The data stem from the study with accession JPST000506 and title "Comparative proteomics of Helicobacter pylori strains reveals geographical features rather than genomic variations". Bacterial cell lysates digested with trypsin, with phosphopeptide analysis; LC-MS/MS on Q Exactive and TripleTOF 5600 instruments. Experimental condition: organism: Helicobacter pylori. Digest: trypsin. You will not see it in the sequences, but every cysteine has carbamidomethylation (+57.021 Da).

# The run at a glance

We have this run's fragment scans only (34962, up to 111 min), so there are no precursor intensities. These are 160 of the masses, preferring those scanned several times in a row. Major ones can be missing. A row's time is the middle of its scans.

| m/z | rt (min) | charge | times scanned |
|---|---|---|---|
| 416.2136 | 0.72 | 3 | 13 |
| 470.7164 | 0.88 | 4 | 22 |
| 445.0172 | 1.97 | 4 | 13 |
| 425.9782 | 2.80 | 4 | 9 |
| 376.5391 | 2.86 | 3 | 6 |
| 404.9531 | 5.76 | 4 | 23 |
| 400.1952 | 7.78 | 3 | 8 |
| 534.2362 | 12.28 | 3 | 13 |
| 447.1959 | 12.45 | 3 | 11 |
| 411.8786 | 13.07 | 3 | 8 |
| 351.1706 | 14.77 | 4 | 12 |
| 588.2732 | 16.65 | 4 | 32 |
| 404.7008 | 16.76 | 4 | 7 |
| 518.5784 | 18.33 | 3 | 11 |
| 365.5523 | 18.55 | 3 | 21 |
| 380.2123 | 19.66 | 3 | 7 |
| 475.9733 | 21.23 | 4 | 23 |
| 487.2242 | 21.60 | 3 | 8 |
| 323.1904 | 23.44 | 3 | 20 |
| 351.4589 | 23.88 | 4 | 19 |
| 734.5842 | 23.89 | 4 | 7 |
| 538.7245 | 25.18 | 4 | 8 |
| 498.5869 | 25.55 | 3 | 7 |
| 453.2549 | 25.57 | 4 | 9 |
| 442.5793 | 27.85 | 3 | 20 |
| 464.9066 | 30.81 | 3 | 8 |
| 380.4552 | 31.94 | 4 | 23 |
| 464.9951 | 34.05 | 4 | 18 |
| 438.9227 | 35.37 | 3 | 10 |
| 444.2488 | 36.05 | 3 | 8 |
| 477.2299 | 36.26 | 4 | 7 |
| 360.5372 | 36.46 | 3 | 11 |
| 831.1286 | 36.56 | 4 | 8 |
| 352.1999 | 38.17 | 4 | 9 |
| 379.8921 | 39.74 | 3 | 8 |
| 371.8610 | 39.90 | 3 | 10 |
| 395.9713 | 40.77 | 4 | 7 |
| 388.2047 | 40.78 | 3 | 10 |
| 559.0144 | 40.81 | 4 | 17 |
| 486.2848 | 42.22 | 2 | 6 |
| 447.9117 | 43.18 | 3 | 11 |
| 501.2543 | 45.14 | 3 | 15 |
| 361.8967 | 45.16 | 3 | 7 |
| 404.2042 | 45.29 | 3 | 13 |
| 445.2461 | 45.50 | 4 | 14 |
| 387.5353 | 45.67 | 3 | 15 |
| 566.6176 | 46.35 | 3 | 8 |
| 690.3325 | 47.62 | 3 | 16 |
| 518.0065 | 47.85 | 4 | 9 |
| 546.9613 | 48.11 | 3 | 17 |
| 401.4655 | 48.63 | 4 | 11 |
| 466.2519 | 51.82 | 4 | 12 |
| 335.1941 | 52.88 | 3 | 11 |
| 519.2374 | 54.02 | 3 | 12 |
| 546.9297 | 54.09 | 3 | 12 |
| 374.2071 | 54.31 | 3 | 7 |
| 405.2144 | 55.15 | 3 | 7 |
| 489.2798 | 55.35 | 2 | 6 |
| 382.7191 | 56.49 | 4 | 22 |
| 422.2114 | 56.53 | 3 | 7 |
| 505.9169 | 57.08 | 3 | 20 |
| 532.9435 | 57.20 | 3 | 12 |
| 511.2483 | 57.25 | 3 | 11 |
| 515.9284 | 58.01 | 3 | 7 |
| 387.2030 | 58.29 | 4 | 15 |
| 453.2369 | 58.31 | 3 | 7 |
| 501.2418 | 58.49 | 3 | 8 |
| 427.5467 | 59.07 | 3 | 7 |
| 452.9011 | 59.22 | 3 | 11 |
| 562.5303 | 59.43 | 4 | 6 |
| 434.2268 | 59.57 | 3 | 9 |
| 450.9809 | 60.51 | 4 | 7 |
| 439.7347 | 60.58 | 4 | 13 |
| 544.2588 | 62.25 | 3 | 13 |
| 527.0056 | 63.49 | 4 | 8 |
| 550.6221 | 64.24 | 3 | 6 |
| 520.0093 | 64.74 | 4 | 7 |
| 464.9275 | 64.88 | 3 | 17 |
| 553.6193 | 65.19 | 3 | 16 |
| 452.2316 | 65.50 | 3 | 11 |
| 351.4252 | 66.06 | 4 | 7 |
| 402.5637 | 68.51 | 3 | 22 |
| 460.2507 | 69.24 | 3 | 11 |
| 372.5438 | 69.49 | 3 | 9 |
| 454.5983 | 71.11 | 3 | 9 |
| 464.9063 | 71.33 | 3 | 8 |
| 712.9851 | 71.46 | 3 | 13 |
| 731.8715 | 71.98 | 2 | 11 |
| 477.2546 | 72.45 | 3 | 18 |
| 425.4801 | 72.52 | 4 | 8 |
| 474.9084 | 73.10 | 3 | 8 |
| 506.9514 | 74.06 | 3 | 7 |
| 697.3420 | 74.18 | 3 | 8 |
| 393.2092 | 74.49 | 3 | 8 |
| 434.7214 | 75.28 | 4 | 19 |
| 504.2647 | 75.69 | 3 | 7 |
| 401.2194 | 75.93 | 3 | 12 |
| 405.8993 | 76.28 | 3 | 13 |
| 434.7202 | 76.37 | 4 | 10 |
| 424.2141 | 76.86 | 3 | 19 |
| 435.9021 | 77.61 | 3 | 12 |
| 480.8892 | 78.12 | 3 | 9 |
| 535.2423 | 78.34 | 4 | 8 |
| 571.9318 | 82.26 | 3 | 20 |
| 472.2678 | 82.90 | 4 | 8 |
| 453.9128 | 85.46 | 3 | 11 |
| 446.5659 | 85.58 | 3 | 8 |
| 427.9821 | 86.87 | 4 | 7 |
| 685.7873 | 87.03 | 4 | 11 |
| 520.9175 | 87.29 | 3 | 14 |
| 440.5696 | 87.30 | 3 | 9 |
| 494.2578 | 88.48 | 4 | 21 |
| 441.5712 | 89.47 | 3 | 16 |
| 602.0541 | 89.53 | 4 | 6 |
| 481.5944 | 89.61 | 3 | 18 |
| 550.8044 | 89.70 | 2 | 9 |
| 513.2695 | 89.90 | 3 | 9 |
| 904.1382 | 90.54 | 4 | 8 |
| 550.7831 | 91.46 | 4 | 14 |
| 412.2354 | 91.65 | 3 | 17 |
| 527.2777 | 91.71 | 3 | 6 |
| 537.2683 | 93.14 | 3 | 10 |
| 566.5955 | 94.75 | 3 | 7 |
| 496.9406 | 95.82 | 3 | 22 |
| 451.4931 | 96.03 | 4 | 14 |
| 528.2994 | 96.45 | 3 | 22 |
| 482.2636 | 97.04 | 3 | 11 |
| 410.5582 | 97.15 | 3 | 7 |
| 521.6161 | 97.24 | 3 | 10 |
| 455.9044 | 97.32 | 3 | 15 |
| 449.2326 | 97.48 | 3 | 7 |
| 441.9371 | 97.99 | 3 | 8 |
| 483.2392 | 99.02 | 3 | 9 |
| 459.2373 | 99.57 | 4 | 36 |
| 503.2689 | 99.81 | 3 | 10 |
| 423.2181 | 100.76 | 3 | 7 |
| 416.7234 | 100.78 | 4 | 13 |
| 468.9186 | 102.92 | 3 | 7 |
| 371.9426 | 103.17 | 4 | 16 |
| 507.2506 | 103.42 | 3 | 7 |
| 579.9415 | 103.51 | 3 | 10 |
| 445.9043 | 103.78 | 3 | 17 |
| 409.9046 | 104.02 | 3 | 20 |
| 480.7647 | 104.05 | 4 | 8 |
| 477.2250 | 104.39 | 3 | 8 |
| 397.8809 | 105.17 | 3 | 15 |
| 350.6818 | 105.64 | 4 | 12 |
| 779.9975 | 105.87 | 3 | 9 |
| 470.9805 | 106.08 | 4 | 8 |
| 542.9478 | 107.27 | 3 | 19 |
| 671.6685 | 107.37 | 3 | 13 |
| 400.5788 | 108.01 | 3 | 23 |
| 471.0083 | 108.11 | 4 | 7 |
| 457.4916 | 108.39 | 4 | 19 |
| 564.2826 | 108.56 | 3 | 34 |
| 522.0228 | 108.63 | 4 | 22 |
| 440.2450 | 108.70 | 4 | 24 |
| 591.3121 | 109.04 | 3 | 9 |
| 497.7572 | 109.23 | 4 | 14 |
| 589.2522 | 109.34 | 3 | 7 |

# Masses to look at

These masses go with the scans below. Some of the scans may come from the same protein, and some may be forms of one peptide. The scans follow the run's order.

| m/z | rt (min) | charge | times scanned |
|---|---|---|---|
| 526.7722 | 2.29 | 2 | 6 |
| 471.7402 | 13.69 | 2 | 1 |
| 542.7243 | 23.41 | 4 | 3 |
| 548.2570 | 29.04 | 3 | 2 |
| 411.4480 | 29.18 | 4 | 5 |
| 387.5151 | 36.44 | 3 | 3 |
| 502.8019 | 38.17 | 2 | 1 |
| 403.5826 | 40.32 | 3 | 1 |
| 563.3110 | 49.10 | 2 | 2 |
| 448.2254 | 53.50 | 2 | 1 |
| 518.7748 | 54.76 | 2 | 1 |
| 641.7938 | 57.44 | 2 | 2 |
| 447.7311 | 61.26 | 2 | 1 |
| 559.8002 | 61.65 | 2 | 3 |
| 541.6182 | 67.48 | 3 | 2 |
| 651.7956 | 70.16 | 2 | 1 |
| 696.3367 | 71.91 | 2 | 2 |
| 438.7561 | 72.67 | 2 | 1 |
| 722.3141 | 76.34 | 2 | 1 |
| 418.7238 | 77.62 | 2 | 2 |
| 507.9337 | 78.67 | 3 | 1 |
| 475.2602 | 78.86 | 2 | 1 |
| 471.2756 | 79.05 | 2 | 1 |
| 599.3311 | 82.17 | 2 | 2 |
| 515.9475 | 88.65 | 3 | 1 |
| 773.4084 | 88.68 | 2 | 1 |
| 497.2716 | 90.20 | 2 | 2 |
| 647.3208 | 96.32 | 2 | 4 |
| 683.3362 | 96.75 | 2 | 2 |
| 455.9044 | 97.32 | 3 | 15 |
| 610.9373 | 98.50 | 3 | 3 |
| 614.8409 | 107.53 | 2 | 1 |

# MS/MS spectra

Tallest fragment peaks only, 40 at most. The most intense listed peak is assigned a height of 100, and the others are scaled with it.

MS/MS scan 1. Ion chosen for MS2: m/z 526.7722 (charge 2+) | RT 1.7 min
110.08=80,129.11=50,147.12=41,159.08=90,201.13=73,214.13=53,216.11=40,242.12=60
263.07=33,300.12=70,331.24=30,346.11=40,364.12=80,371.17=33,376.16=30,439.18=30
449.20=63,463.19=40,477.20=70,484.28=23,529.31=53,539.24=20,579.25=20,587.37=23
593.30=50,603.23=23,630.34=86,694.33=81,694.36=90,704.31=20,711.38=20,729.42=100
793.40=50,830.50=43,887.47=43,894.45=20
What each peak is: 694.36 y6, 242.12 b3-H2O, 593.30 y5, 793.40 y7, 331.24 y3, 894.45 y8
Possible identities:
1. TGTVTM[Oxidation]DIAK	0.99
Source protein: Large ribosomal subunit protein uL1 (rplA, P56029)

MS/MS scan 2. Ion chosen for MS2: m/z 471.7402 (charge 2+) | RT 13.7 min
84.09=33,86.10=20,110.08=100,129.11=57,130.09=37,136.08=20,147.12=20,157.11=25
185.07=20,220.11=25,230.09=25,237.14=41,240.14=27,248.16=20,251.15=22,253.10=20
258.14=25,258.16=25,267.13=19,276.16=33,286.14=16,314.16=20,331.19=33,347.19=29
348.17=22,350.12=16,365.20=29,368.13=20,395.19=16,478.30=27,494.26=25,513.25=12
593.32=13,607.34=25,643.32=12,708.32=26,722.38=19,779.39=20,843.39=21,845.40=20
What each peak is: 494.26 y4-CH4SO, 607.34 y5-CH4SO, 843.39 y7, 248.16 y2, 722.38 y6-CH4SO, 395.19 y3
Possible identities:
1. VGDIYM[Oxidation]TK	0.90
Source protein: Lipoprotein (HG562_02740, A0AAE7TS54)

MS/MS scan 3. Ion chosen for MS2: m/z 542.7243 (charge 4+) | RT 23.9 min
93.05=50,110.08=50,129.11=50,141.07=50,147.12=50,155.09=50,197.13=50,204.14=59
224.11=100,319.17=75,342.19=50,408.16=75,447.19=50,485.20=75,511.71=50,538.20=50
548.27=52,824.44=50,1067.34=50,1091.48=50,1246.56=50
What each peak is: nothing assigned
Possible identities: no confident match

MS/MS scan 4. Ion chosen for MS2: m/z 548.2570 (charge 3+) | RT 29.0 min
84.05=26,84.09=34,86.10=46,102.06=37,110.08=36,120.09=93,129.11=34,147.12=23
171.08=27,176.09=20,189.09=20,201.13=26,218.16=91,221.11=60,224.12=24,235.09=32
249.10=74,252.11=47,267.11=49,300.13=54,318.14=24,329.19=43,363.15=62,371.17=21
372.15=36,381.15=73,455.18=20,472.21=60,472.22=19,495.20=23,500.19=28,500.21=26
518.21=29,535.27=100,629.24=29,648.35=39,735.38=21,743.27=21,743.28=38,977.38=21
What each peak is: 535.27 y5, 381.15 b3, 363.15 b3-H2O, 648.35 y6, 743.28 b6-H2O, 372.15 b6-H2O²⁺, 518.21 b4, 629.24 b5-H2O, 500.19 b4-H2O, 735.38 y7, 977.38 b8-H2O
Possible identities:
1. EHNHENFSISTEAK	0.90
Source protein: a variant or close relative of Biopolymer transport protein ExbD (exbD, O25898)

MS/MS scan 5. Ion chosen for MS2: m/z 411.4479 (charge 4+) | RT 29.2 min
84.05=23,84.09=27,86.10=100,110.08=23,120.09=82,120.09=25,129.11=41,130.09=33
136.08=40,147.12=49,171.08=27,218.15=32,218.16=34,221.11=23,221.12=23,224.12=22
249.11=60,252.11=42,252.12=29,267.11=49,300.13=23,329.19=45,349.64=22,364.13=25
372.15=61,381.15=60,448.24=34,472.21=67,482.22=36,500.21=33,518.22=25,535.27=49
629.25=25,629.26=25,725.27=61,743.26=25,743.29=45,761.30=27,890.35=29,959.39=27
Same neutral mass as scan 4, in a different charge state and at about the same time. Recurring here: scan 4's b3, b4 and y5.
What each peak is: 372.15 b6-H2O²⁺, 381.15 b3, 535.27 y5, 267.11 b2, 743.29 b6-H2O, 329.19 y3-H2O, 448.24 y4, 500.21 b4-H2O, 218.15 y2, 890.35 b7-H2O, 761.30 b6, 364.13 b3-NH3, 629.25 b5-H2O, 518.22 b4
Possible identities:
1. EHNHENFSISTEAK	0.99
Source protein: a variant or close relative of Biopolymer transport protein ExbD (exbD, O25898)

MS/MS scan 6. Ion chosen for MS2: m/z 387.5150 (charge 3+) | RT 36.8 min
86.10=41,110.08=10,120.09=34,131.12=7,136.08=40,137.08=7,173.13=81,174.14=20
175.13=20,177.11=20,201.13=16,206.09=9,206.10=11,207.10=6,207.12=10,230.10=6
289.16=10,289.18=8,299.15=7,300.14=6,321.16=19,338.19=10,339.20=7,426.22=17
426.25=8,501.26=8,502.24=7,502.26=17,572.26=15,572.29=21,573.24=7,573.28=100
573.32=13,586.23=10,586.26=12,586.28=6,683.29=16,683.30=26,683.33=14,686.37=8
What each peak is: 683.30 y6, 426.22 y4, 586.26 y5, 289.16 y3
Possible identities:
1. GFLCPCHGGR	0.90
Source protein: Ubiquinol cytochrome C oxidoreductase (AA973_06480, A0A1A9HCZ4)

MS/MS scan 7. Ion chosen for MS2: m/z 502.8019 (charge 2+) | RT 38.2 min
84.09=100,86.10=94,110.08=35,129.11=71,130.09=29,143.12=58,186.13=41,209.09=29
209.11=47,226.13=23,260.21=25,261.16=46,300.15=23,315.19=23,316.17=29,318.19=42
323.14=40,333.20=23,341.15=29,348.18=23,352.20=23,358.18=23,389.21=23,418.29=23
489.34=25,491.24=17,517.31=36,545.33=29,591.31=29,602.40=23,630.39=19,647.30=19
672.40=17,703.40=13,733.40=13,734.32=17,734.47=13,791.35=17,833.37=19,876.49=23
What each peak is: 261.16 y2, 517.31 b5, 316.17 b3-NH3, 315.19 b3-H2O, 333.20 b3, 358.18 y3-NH3, 876.49 y8, 672.40 y6
Possible identities:
1. KGFIAINNK	0.99
Source protein: Peptidylprolyl isomerase (HGK51_04765, A0ABD7CCM7)

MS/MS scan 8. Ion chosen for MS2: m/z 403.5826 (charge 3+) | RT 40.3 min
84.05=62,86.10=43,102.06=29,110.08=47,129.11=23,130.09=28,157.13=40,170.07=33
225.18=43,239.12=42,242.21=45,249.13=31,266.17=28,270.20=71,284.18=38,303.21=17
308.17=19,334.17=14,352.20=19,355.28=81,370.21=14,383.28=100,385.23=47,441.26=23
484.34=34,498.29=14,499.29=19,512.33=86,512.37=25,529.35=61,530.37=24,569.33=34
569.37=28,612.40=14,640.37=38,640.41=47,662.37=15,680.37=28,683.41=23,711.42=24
What each peak is: 383.28 b3, 512.33 b4, 355.28 a3, 270.20 b2, 284.18 y2, 640.37 b5, 569.33 y5, 130.09 y1-NH3, 680.37 y6-NH3, 711.42 b6, 352.20 int LTH
Possible identities:
1. RLLEQALTHK	0.90
Source protein: Ribonuclease 3 (rnc, P56118)

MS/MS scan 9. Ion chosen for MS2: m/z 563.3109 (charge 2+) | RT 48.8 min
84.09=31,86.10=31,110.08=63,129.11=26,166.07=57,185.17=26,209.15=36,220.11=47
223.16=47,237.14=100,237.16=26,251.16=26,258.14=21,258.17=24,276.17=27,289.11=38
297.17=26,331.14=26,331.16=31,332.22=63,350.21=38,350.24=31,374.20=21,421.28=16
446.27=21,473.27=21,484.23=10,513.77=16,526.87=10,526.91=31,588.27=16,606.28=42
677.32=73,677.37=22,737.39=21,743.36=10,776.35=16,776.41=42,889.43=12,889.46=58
What each peak is: 677.32 y6, 889.46 y8, 776.41 y7, 606.28 y5, 350.21 b3, 331.14 int VAC, 258.14 y2-H2O, 446.27 y4, 513.77 y9²⁺, 588.27 y5-H2O
Possible identities:
1. VHLVACGIEK	0.99
Source protein: Carbon-nitrogen hydrolase family protein (HGK51_01585, A0ABD7CB51)

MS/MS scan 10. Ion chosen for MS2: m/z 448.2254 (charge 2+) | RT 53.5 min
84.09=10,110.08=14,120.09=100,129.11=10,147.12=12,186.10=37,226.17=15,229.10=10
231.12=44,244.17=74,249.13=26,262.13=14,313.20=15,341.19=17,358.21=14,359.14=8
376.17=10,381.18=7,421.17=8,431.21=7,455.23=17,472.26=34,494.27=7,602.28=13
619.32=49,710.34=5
What each peak is: 619.32 y5, 472.26 y4, 455.23 y4-NH3, 358.21 y3
Possible identities:
1. EFFNNPK	0.95
Source protein: Probable ABC transporter ATP-binding protein PEB1C (HK440_06485, A0AAE7DUY3)

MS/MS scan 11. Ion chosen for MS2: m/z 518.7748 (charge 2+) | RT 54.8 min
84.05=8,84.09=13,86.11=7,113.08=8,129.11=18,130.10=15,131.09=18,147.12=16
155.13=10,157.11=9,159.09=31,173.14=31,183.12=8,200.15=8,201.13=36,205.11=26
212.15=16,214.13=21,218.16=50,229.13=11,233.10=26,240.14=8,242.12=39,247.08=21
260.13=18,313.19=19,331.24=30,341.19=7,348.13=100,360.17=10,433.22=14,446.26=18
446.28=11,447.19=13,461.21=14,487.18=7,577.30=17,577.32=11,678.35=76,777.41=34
Compared with scan 1, this peptide measures about 15.99 Da lighter. Moved by the same mass: scan 1's y5 to 577.30, y6 to 678.35, y7 to 777.41.
What each peak is: 678.35 y6, 777.41 y7, 446.26 y4, 577.30 y5
Possible identities:
1. TGTVTMDIAK	0.99
Source protein: Large ribosomal subunit protein uL1 (rplA, P56029)

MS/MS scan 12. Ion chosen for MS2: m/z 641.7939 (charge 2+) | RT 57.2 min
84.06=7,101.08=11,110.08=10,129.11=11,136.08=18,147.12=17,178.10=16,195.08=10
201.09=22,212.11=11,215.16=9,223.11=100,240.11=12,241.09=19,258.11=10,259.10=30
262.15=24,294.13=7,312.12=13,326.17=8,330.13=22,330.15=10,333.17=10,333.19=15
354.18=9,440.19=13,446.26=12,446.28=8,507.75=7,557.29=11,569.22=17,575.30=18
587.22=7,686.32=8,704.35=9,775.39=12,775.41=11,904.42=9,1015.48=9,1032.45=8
What each peak is: 575.30 y5, 446.26 y4, 775.39 y7, 557.29 y5-H2O, 333.17 y3, 904.42 y8, 704.35 y6, 686.32 y6-H2O
Possible identities:
1. SYQEAEEIADK	0.99
Source protein: Biotin carboxylase (accC, A0AAN1K069)

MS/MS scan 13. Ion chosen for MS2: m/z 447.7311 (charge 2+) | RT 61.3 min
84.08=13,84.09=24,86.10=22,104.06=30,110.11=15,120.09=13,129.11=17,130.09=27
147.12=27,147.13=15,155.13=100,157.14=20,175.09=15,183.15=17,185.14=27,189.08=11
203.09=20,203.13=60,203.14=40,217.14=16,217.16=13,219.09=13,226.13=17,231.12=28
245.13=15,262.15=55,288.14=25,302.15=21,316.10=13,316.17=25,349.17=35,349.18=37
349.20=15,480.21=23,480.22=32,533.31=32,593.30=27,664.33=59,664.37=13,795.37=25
What each peak is: 664.33 y6, 349.17 y3, 593.30 y5, 288.14 y5-H2O²⁺, 795.37 y7, 480.21 y4, 302.15 b3
Possible identities:
1. VMALMSDK	0.99
Source protein: Biotin carboxylase (accC, A0AAN1K069)

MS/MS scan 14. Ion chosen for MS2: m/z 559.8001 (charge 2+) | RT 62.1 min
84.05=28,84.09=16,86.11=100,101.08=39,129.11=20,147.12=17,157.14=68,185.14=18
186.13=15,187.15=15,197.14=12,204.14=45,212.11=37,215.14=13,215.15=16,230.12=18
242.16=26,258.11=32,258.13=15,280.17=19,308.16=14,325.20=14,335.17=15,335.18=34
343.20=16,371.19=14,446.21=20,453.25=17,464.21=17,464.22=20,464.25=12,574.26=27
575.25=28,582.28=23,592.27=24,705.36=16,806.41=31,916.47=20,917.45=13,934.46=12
What each peak is: 806.41 y7, 575.25 y5-NH3, 574.26 y5-H2O, 592.27 y5, 446.21 y4-H2O, 464.22 y4, 705.36 y6, 335.17 y3, 917.45 y8-NH3, 934.46 y8
Possible identities:
1. AIQTIQEMGK	0.99
Source protein: Biotin carboxylase (accC, A0AAN1K069)

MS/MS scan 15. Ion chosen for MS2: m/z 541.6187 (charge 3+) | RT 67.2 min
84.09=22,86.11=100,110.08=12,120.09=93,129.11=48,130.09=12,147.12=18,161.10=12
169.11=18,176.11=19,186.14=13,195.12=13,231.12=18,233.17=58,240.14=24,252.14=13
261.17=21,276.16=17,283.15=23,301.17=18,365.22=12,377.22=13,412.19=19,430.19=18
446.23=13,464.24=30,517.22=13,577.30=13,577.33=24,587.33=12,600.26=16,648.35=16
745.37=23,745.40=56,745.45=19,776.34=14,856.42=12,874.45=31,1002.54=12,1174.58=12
What each peak is: 1174.58 b10
Possible identities:
1. IEALDEIFKDSNTK	0.60
2. LFIEECDTLLELK	0.10
The evidence is split between these peptides.
Source protein: ATP-binding protein (HPATCC43504_00430, A0AAD1G3H7), if the peptide is right

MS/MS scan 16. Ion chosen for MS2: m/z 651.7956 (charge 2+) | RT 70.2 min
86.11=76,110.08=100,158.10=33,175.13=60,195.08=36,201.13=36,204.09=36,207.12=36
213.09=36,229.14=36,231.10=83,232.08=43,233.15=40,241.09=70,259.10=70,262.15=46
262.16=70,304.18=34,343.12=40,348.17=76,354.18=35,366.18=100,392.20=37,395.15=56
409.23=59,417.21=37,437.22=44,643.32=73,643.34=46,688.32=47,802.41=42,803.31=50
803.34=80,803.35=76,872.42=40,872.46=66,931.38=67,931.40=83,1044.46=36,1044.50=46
What each peak is: 931.40 y7, 803.35 y6, 643.32 y5, 409.23 y3, 1044.50 y8, 392.20 y3-NH3
Possible identities:
1. EEIQCAYYAR	0.99
Source protein: Homoserine dehydrogenase (hom, Q9ZL20)

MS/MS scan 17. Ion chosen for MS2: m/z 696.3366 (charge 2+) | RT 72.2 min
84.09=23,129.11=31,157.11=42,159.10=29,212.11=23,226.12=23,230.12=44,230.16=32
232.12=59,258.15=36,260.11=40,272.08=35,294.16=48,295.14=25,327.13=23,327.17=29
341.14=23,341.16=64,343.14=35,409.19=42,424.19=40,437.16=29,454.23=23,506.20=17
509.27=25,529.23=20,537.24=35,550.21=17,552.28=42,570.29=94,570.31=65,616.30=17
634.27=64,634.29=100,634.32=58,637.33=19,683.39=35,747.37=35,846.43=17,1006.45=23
What each peak is: 634.29 y6, 570.29 y6-CH4SO, 537.24 y5, 747.37 y7, 1006.45 y9, 846.43 y8
Possible identities:
1. GVTQCVIPGADM[Oxidation]K	0.90
Source protein: Deoxyribonuclease YcfH (ycfH, A0AAD1DDE2)

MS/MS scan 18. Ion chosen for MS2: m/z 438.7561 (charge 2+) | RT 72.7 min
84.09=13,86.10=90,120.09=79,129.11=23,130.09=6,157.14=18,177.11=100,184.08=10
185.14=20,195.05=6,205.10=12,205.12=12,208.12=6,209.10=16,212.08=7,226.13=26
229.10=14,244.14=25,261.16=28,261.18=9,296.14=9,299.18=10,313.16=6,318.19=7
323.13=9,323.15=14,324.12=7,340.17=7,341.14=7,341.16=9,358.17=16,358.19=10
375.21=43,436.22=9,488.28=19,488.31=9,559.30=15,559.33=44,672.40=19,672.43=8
What each peak is: 559.33 y5, 375.21 y3, 261.16 y2, 244.14 y2-NH3, 488.28 y4, 205.10 b2, 318.19 b3
Possible identities:
1. GFIAINNK	0.98
Source protein: Peptidylprolyl isomerase (HGK51_04765, A0ABD7CCM7)

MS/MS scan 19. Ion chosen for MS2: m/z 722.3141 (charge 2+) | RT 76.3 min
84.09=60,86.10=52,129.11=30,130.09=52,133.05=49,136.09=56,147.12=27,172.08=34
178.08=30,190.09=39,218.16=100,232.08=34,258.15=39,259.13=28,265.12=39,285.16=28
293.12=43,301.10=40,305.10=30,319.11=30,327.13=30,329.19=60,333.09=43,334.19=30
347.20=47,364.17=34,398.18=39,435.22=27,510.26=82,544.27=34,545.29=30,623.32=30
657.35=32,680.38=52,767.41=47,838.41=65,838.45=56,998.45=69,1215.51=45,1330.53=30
What each peak is: 510.26 y4, 998.45 y9, 1215.51 y11, 258.15 a3, 1330.53 y12
Possible identities:
1. LN[Deamidated]GCCASGLYEAK	0.60
Source protein: Carboxynorspermidine/carboxyspermidine decarboxylase (BB468_00470, A0AB36S4D6), if the peptide is right

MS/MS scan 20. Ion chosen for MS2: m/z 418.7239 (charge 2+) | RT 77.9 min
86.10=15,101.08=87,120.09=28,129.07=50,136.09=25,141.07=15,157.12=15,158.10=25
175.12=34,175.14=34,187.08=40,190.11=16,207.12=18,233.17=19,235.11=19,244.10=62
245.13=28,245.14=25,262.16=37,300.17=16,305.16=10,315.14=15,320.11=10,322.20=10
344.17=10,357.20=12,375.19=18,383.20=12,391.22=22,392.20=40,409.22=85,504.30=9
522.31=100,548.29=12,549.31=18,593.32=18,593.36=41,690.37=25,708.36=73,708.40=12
What each peak is: 522.31 y4, 409.22 y3, 708.36 y6, 593.36 y5, 392.20 y3-NH3, 175.12 y1, 245.13 y2-NH3, 690.37 y6-H2O, 391.22 y3-H2O, 315.14 b4, 504.30 y4-H2O
Possible identities:
1. GADALFSR	0.50
2. GADAIFSR	0.50
These differ only by I and L, which have the same mass.
Source protein: Aspartate--tRNA(Asp/Asn) ligase (aspS, A0A7K1P144)

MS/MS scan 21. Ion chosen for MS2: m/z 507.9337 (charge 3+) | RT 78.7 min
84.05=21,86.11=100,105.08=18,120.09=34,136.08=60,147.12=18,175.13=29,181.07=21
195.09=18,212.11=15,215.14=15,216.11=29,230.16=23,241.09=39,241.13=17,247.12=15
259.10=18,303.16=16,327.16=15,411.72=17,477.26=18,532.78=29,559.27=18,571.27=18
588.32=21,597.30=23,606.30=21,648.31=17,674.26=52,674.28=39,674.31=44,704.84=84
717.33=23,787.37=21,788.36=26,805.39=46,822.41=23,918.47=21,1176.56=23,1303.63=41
What each peak is: 704.84 y11²⁺, 805.39 y6-NH3, 1303.63 y10-H2O, 532.78 y8²⁺, 597.30 y9²⁺, 822.41 y6, 1176.56 y9-NH3, 606.30 y4-NH3, 918.47 y7-NH3, 477.26 y3-NH3, 411.72 y6²⁺, 303.16 y4-H2O²⁺
Possible identities:
1. ISQEELAQEYRR	0.90
Source protein: Peptidylprolyl isomerase (HGK51_04765, A0ABD7CCM7)

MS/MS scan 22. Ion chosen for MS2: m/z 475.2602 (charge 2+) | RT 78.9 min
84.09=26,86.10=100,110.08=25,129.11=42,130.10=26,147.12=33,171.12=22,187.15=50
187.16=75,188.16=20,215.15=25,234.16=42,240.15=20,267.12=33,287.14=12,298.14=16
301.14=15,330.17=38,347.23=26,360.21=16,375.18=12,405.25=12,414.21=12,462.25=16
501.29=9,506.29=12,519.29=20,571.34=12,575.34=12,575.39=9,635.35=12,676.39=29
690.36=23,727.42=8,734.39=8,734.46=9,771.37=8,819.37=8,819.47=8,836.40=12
What each peak is: 676.39 y6, 347.23 y3, 462.25 y4, 575.34 y5
Possible identities:
1. LCTLDLSK	0.90
Source protein: DNA polymerase III subunit epsilon (AA973_06595, A0A1A9HAP9)

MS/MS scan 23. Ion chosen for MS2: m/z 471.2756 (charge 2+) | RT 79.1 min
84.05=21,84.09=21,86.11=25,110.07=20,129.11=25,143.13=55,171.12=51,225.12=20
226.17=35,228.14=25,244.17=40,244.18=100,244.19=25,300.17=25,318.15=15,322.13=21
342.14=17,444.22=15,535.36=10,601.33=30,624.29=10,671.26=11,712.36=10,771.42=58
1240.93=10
What each peak is: 771.42 y7, 244.17 y2, 601.33 y5
Possible identities:
1. AVGIEIDPK	0.90
Source protein: site-specific DNA-methyltransferase (adenine-specific) (HG562_04585, A0AAE7TRB7)

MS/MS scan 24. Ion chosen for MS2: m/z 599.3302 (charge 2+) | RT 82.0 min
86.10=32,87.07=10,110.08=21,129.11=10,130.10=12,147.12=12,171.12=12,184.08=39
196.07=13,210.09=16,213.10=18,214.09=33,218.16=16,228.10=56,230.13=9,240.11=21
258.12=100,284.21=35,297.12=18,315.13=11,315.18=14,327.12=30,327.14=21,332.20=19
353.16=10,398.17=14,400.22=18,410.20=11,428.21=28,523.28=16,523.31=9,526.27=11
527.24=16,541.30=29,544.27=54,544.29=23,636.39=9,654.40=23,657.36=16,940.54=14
What each peak is: 544.27 y4, 541.30 b5, 428.21 b4, 297.12 b3-H2O, 527.24 y4-NH3, 523.28 b5-H2O, 657.36 y5, 940.54 y8, 315.13 b3, 526.27 y4-H2O, 410.20 b4-H2O
Possible identities:
1. EQGLLISYFK	0.99
Source protein: Polyprenyl synthetase (CV728_06185, A0A518YG99)

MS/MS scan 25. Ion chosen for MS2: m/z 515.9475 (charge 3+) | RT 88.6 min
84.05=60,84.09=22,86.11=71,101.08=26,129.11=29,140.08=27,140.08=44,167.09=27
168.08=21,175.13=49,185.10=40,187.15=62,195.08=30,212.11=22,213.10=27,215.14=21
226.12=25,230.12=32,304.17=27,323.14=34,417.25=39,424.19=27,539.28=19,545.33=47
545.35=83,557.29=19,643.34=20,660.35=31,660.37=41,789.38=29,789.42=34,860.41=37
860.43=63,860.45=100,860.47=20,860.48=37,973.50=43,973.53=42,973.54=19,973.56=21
What each peak is: 860.45 y7, 973.53 y8, 660.37 y5, 789.42 y6, 643.34 y5-NH3
Possible identities:
1. ETQTLIAEDELKR	0.90
Source protein: a variant or close relative of Probable chromosome-partitioning protein ParB (parB, O25758)

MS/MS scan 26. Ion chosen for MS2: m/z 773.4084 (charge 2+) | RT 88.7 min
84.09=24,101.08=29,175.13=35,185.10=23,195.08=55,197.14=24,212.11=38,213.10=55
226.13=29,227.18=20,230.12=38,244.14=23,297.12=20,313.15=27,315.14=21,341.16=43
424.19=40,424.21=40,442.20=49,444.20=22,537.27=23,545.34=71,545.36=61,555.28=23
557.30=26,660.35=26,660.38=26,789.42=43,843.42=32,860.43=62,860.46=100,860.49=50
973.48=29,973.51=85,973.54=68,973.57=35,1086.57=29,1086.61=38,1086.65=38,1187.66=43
Same neutral mass as scan 25, in a different charge state and at about the same time. Recurring here: scan 25's y5, y6, y7 and y8.
What each peak is: 860.46 y7, 545.34 y4, 973.54 y8, 442.20 b4-H2O, 789.42 y6, 1187.66 y10, 1086.61 y9, 843.42 y7-NH3, 660.38 y5, 555.28 b5-H2O
Possible identities:
1. ETQTLIAEDELKR	0.99
Source protein: a variant or close relative of Probable chromosome-partitioning protein ParB (parB, O25758)

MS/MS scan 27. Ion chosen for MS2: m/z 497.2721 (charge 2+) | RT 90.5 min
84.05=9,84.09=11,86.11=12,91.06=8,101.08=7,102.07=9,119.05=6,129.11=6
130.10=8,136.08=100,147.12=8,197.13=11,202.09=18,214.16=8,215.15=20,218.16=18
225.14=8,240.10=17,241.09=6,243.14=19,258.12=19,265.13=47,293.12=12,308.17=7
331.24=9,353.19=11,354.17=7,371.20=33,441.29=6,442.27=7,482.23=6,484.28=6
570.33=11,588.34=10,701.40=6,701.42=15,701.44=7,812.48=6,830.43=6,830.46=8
What each peak is: 701.42 y6, 293.12 b2, 570.33 y5-H2O, 588.34 y5, 830.46 y7, 442.27 y4-NH3, 441.29 y4-H2O
Possible identities:
1. YELEQIAK	0.90
Source protein: Homoserine dehydrogenase (hom, Q9ZL20)

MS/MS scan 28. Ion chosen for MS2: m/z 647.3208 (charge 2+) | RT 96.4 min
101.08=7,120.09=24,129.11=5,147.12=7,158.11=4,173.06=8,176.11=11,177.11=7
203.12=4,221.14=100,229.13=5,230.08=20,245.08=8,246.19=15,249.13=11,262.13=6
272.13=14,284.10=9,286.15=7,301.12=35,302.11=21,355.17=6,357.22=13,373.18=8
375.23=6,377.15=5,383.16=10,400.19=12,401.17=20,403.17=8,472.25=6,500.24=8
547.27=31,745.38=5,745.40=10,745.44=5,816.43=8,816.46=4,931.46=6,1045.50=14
What each peak is: 547.27 y5, 1045.50 y10, 745.40 y7, 816.43 y8, 931.46 y9, 375.23 y3, 472.25 y4-H2O
Possible identities:
1. TFNDAVVGDEVK	0.99
Source protein: Polyisoprenoid-binding protein (HK440_07125, A0A0J8GYW4)

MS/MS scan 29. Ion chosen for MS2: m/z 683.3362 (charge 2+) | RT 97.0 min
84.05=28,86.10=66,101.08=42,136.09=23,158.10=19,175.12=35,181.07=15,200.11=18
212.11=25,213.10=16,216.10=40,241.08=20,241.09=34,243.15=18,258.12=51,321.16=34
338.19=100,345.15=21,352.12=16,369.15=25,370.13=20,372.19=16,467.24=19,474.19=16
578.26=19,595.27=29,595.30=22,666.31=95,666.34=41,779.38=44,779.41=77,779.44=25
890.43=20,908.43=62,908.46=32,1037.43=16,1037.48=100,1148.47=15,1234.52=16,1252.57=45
What each peak is: 1037.48 y8, 666.31 y5, 779.41 y6, 1252.57 y10, 908.46 y7, 595.27 y4, 890.43 y7-H2O, 578.26 y4-NH3
Possible identities:
1. ISQEELAQEYR	0.99
Source protein: Peptidylprolyl isomerase (HGK51_04765, A0ABD7CCM7)

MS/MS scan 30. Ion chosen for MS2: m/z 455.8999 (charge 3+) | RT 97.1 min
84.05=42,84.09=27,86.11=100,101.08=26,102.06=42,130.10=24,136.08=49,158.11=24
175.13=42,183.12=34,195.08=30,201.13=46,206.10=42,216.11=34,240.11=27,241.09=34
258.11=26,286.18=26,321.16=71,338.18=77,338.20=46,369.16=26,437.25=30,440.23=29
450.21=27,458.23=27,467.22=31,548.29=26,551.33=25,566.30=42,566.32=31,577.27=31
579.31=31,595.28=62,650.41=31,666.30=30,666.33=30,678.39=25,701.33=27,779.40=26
Same neutral mass as scan 29, at another charge and at about the same time. Shared peaks include that scan's y4, y5 and y6.
What each peak is: 338.18 y2, 595.28 y4, 467.22 y3, 577.27 y4-H2O, 666.33 y5, 779.40 y6
Possible identities:
1. ISQEELAQEYR	0.99
Source protein: Peptidylprolyl isomerase (HGK51_04765, A0ABD7CCM7)

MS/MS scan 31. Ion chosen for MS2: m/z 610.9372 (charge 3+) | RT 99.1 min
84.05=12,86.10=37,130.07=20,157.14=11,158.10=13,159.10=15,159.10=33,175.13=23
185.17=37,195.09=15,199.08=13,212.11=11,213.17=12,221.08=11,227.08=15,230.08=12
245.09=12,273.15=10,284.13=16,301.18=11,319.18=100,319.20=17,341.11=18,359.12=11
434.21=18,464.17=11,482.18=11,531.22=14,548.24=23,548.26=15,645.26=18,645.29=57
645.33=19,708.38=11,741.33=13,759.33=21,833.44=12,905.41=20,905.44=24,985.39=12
What each peak is: nothing assigned
Possible identities: no reliable match

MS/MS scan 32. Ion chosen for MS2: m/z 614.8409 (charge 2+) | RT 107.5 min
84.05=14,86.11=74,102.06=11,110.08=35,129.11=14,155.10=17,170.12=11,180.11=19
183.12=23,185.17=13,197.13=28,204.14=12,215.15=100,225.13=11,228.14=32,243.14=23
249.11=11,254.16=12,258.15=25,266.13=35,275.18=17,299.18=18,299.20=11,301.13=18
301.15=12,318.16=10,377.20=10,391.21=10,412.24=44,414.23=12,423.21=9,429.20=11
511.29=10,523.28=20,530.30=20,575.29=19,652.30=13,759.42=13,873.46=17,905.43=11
What each peak is: 523.28 b5-H2O, 575.29 y4, 873.46 y7, 759.42 y6
Possible identities:
1. EILNALYHQK	0.90
Source protein: Anthranilate phosphoribosyltransferase (trpD, A0AB36KD04)

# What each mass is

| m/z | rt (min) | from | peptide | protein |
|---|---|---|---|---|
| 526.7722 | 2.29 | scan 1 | TGTVTM[Oxidation]DIAK | rplA |
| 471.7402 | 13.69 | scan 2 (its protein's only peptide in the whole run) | VGDIYM[Oxidation]TK | Lipoprotein (A0AAE7TS54) (rests on one peptide) |
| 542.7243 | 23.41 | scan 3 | unknown | - |
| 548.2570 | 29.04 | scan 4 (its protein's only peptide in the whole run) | EHNHENFSISTEAK | a variant or close relative of exbD (rests on one peptide) |
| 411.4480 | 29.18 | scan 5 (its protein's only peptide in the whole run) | EHNHENFSISTEAK | a variant or close relative of exbD (rests on one peptide) |
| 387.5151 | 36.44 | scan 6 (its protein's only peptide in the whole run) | GFLCPCHGGR | Ubiquinol cytochrome C oxidoreductase (A0A1A9HCZ4) (rests on one peptide) |
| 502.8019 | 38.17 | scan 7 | KGFIAINNK | Peptidylprolyl isomerase (A0ABD7CCM7) |
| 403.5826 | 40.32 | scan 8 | RLLEQALTHK | rnc |
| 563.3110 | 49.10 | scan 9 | VHLVACGIEK | Carbon-nitrogen hydrolase family protein (A0ABD7CB51) |
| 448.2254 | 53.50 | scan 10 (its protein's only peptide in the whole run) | EFFNNPK | Probable ABC transporter ATP-binding protein PEB1C (A0AAE7DUY3) (rests on one peptide) |
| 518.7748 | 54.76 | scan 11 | TGTVTMDIAK | rplA |
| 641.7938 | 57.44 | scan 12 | SYQEAEEIADK | accC |
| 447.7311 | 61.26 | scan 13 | VMALMSDK | accC |
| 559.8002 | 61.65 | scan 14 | AIQTIQEMGK | accC |
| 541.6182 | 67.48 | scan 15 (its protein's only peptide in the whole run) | IEALDEIFKDSNTK (uncertain) | ATP-binding protein (A0AAD1G3H7), if the peptide is right (rests on one peptide) |
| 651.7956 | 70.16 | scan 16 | EEIQCAYYAR | hom |
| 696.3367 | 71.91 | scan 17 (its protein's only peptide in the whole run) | GVTQCVIPGADM[Oxidation]K | ycfH (rests on one peptide) |
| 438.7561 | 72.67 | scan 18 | GFIAINNK | Peptidylprolyl isomerase (A0ABD7CCM7) |
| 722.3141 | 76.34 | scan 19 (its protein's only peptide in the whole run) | LN[Deamidated]GCCASGLYEAK (uncertain) | Carboxynorspermidine/carboxyspermidine decarboxylase (A0AB36S4D6), if the peptide is right (rests on one peptide) |
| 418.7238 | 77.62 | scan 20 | GADALFSR (I or L uncertain) | aspS |
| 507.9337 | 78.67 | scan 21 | ISQEELAQEYRR | Peptidylprolyl isomerase (A0ABD7CCM7) |
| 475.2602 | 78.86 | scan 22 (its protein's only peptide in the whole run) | LCTLDLSK | DNA polymerase III subunit epsilon (A0A1A9HAP9) (rests on one peptide) |
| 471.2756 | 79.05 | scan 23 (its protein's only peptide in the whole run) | AVGIEIDPK | site-specific DNA-methyltransferase (adenine-specific) (A0AAE7TRB7) (rests on one peptide) |
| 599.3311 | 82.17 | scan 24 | EQGLLISYFK | Polyprenyl synthetase (A0A518YG99) |
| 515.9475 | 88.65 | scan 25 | ETQTLIAEDELKR | a variant or close relative of parB |
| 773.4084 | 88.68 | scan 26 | ETQTLIAEDELKR | a variant or close relative of parB |
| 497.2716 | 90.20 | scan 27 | YELEQIAK | hom |
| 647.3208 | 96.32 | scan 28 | TFNDAVVGDEVK | Polyisoprenoid-binding protein (A0A0J8GYW4) |
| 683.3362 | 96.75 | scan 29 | ISQEELAQEYR | Peptidylprolyl isomerase (A0ABD7CCM7) |
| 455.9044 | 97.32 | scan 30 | ISQEELAQEYR | Peptidylprolyl isomerase (A0ABD7CCM7) |
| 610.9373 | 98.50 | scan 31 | unknown | - |
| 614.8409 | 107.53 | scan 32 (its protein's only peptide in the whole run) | EILNALYHQK | trpD (rests on one peptide) |

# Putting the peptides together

- Scans 7, 18, 21, 29 and 30: 4 peptides of Peptidylprolyl isomerase (HGK51_04765, A0ABD7CCM7). These scans cover residues 51-62 and 425-433 of its 487 residues.
- Scans 12, 13 and 14: 3 peptides of Biotin carboxylase (accC, A0AAN1K069). These scans cover residues 31-40, 123-130 and 154-164 of its 458 residues.
- Scans 16 and 27: 2 peptides of Homoserine dehydrogenase (hom, Q9ZL20). These scans cover residues 111-118 and 336-345 of its 421 residues.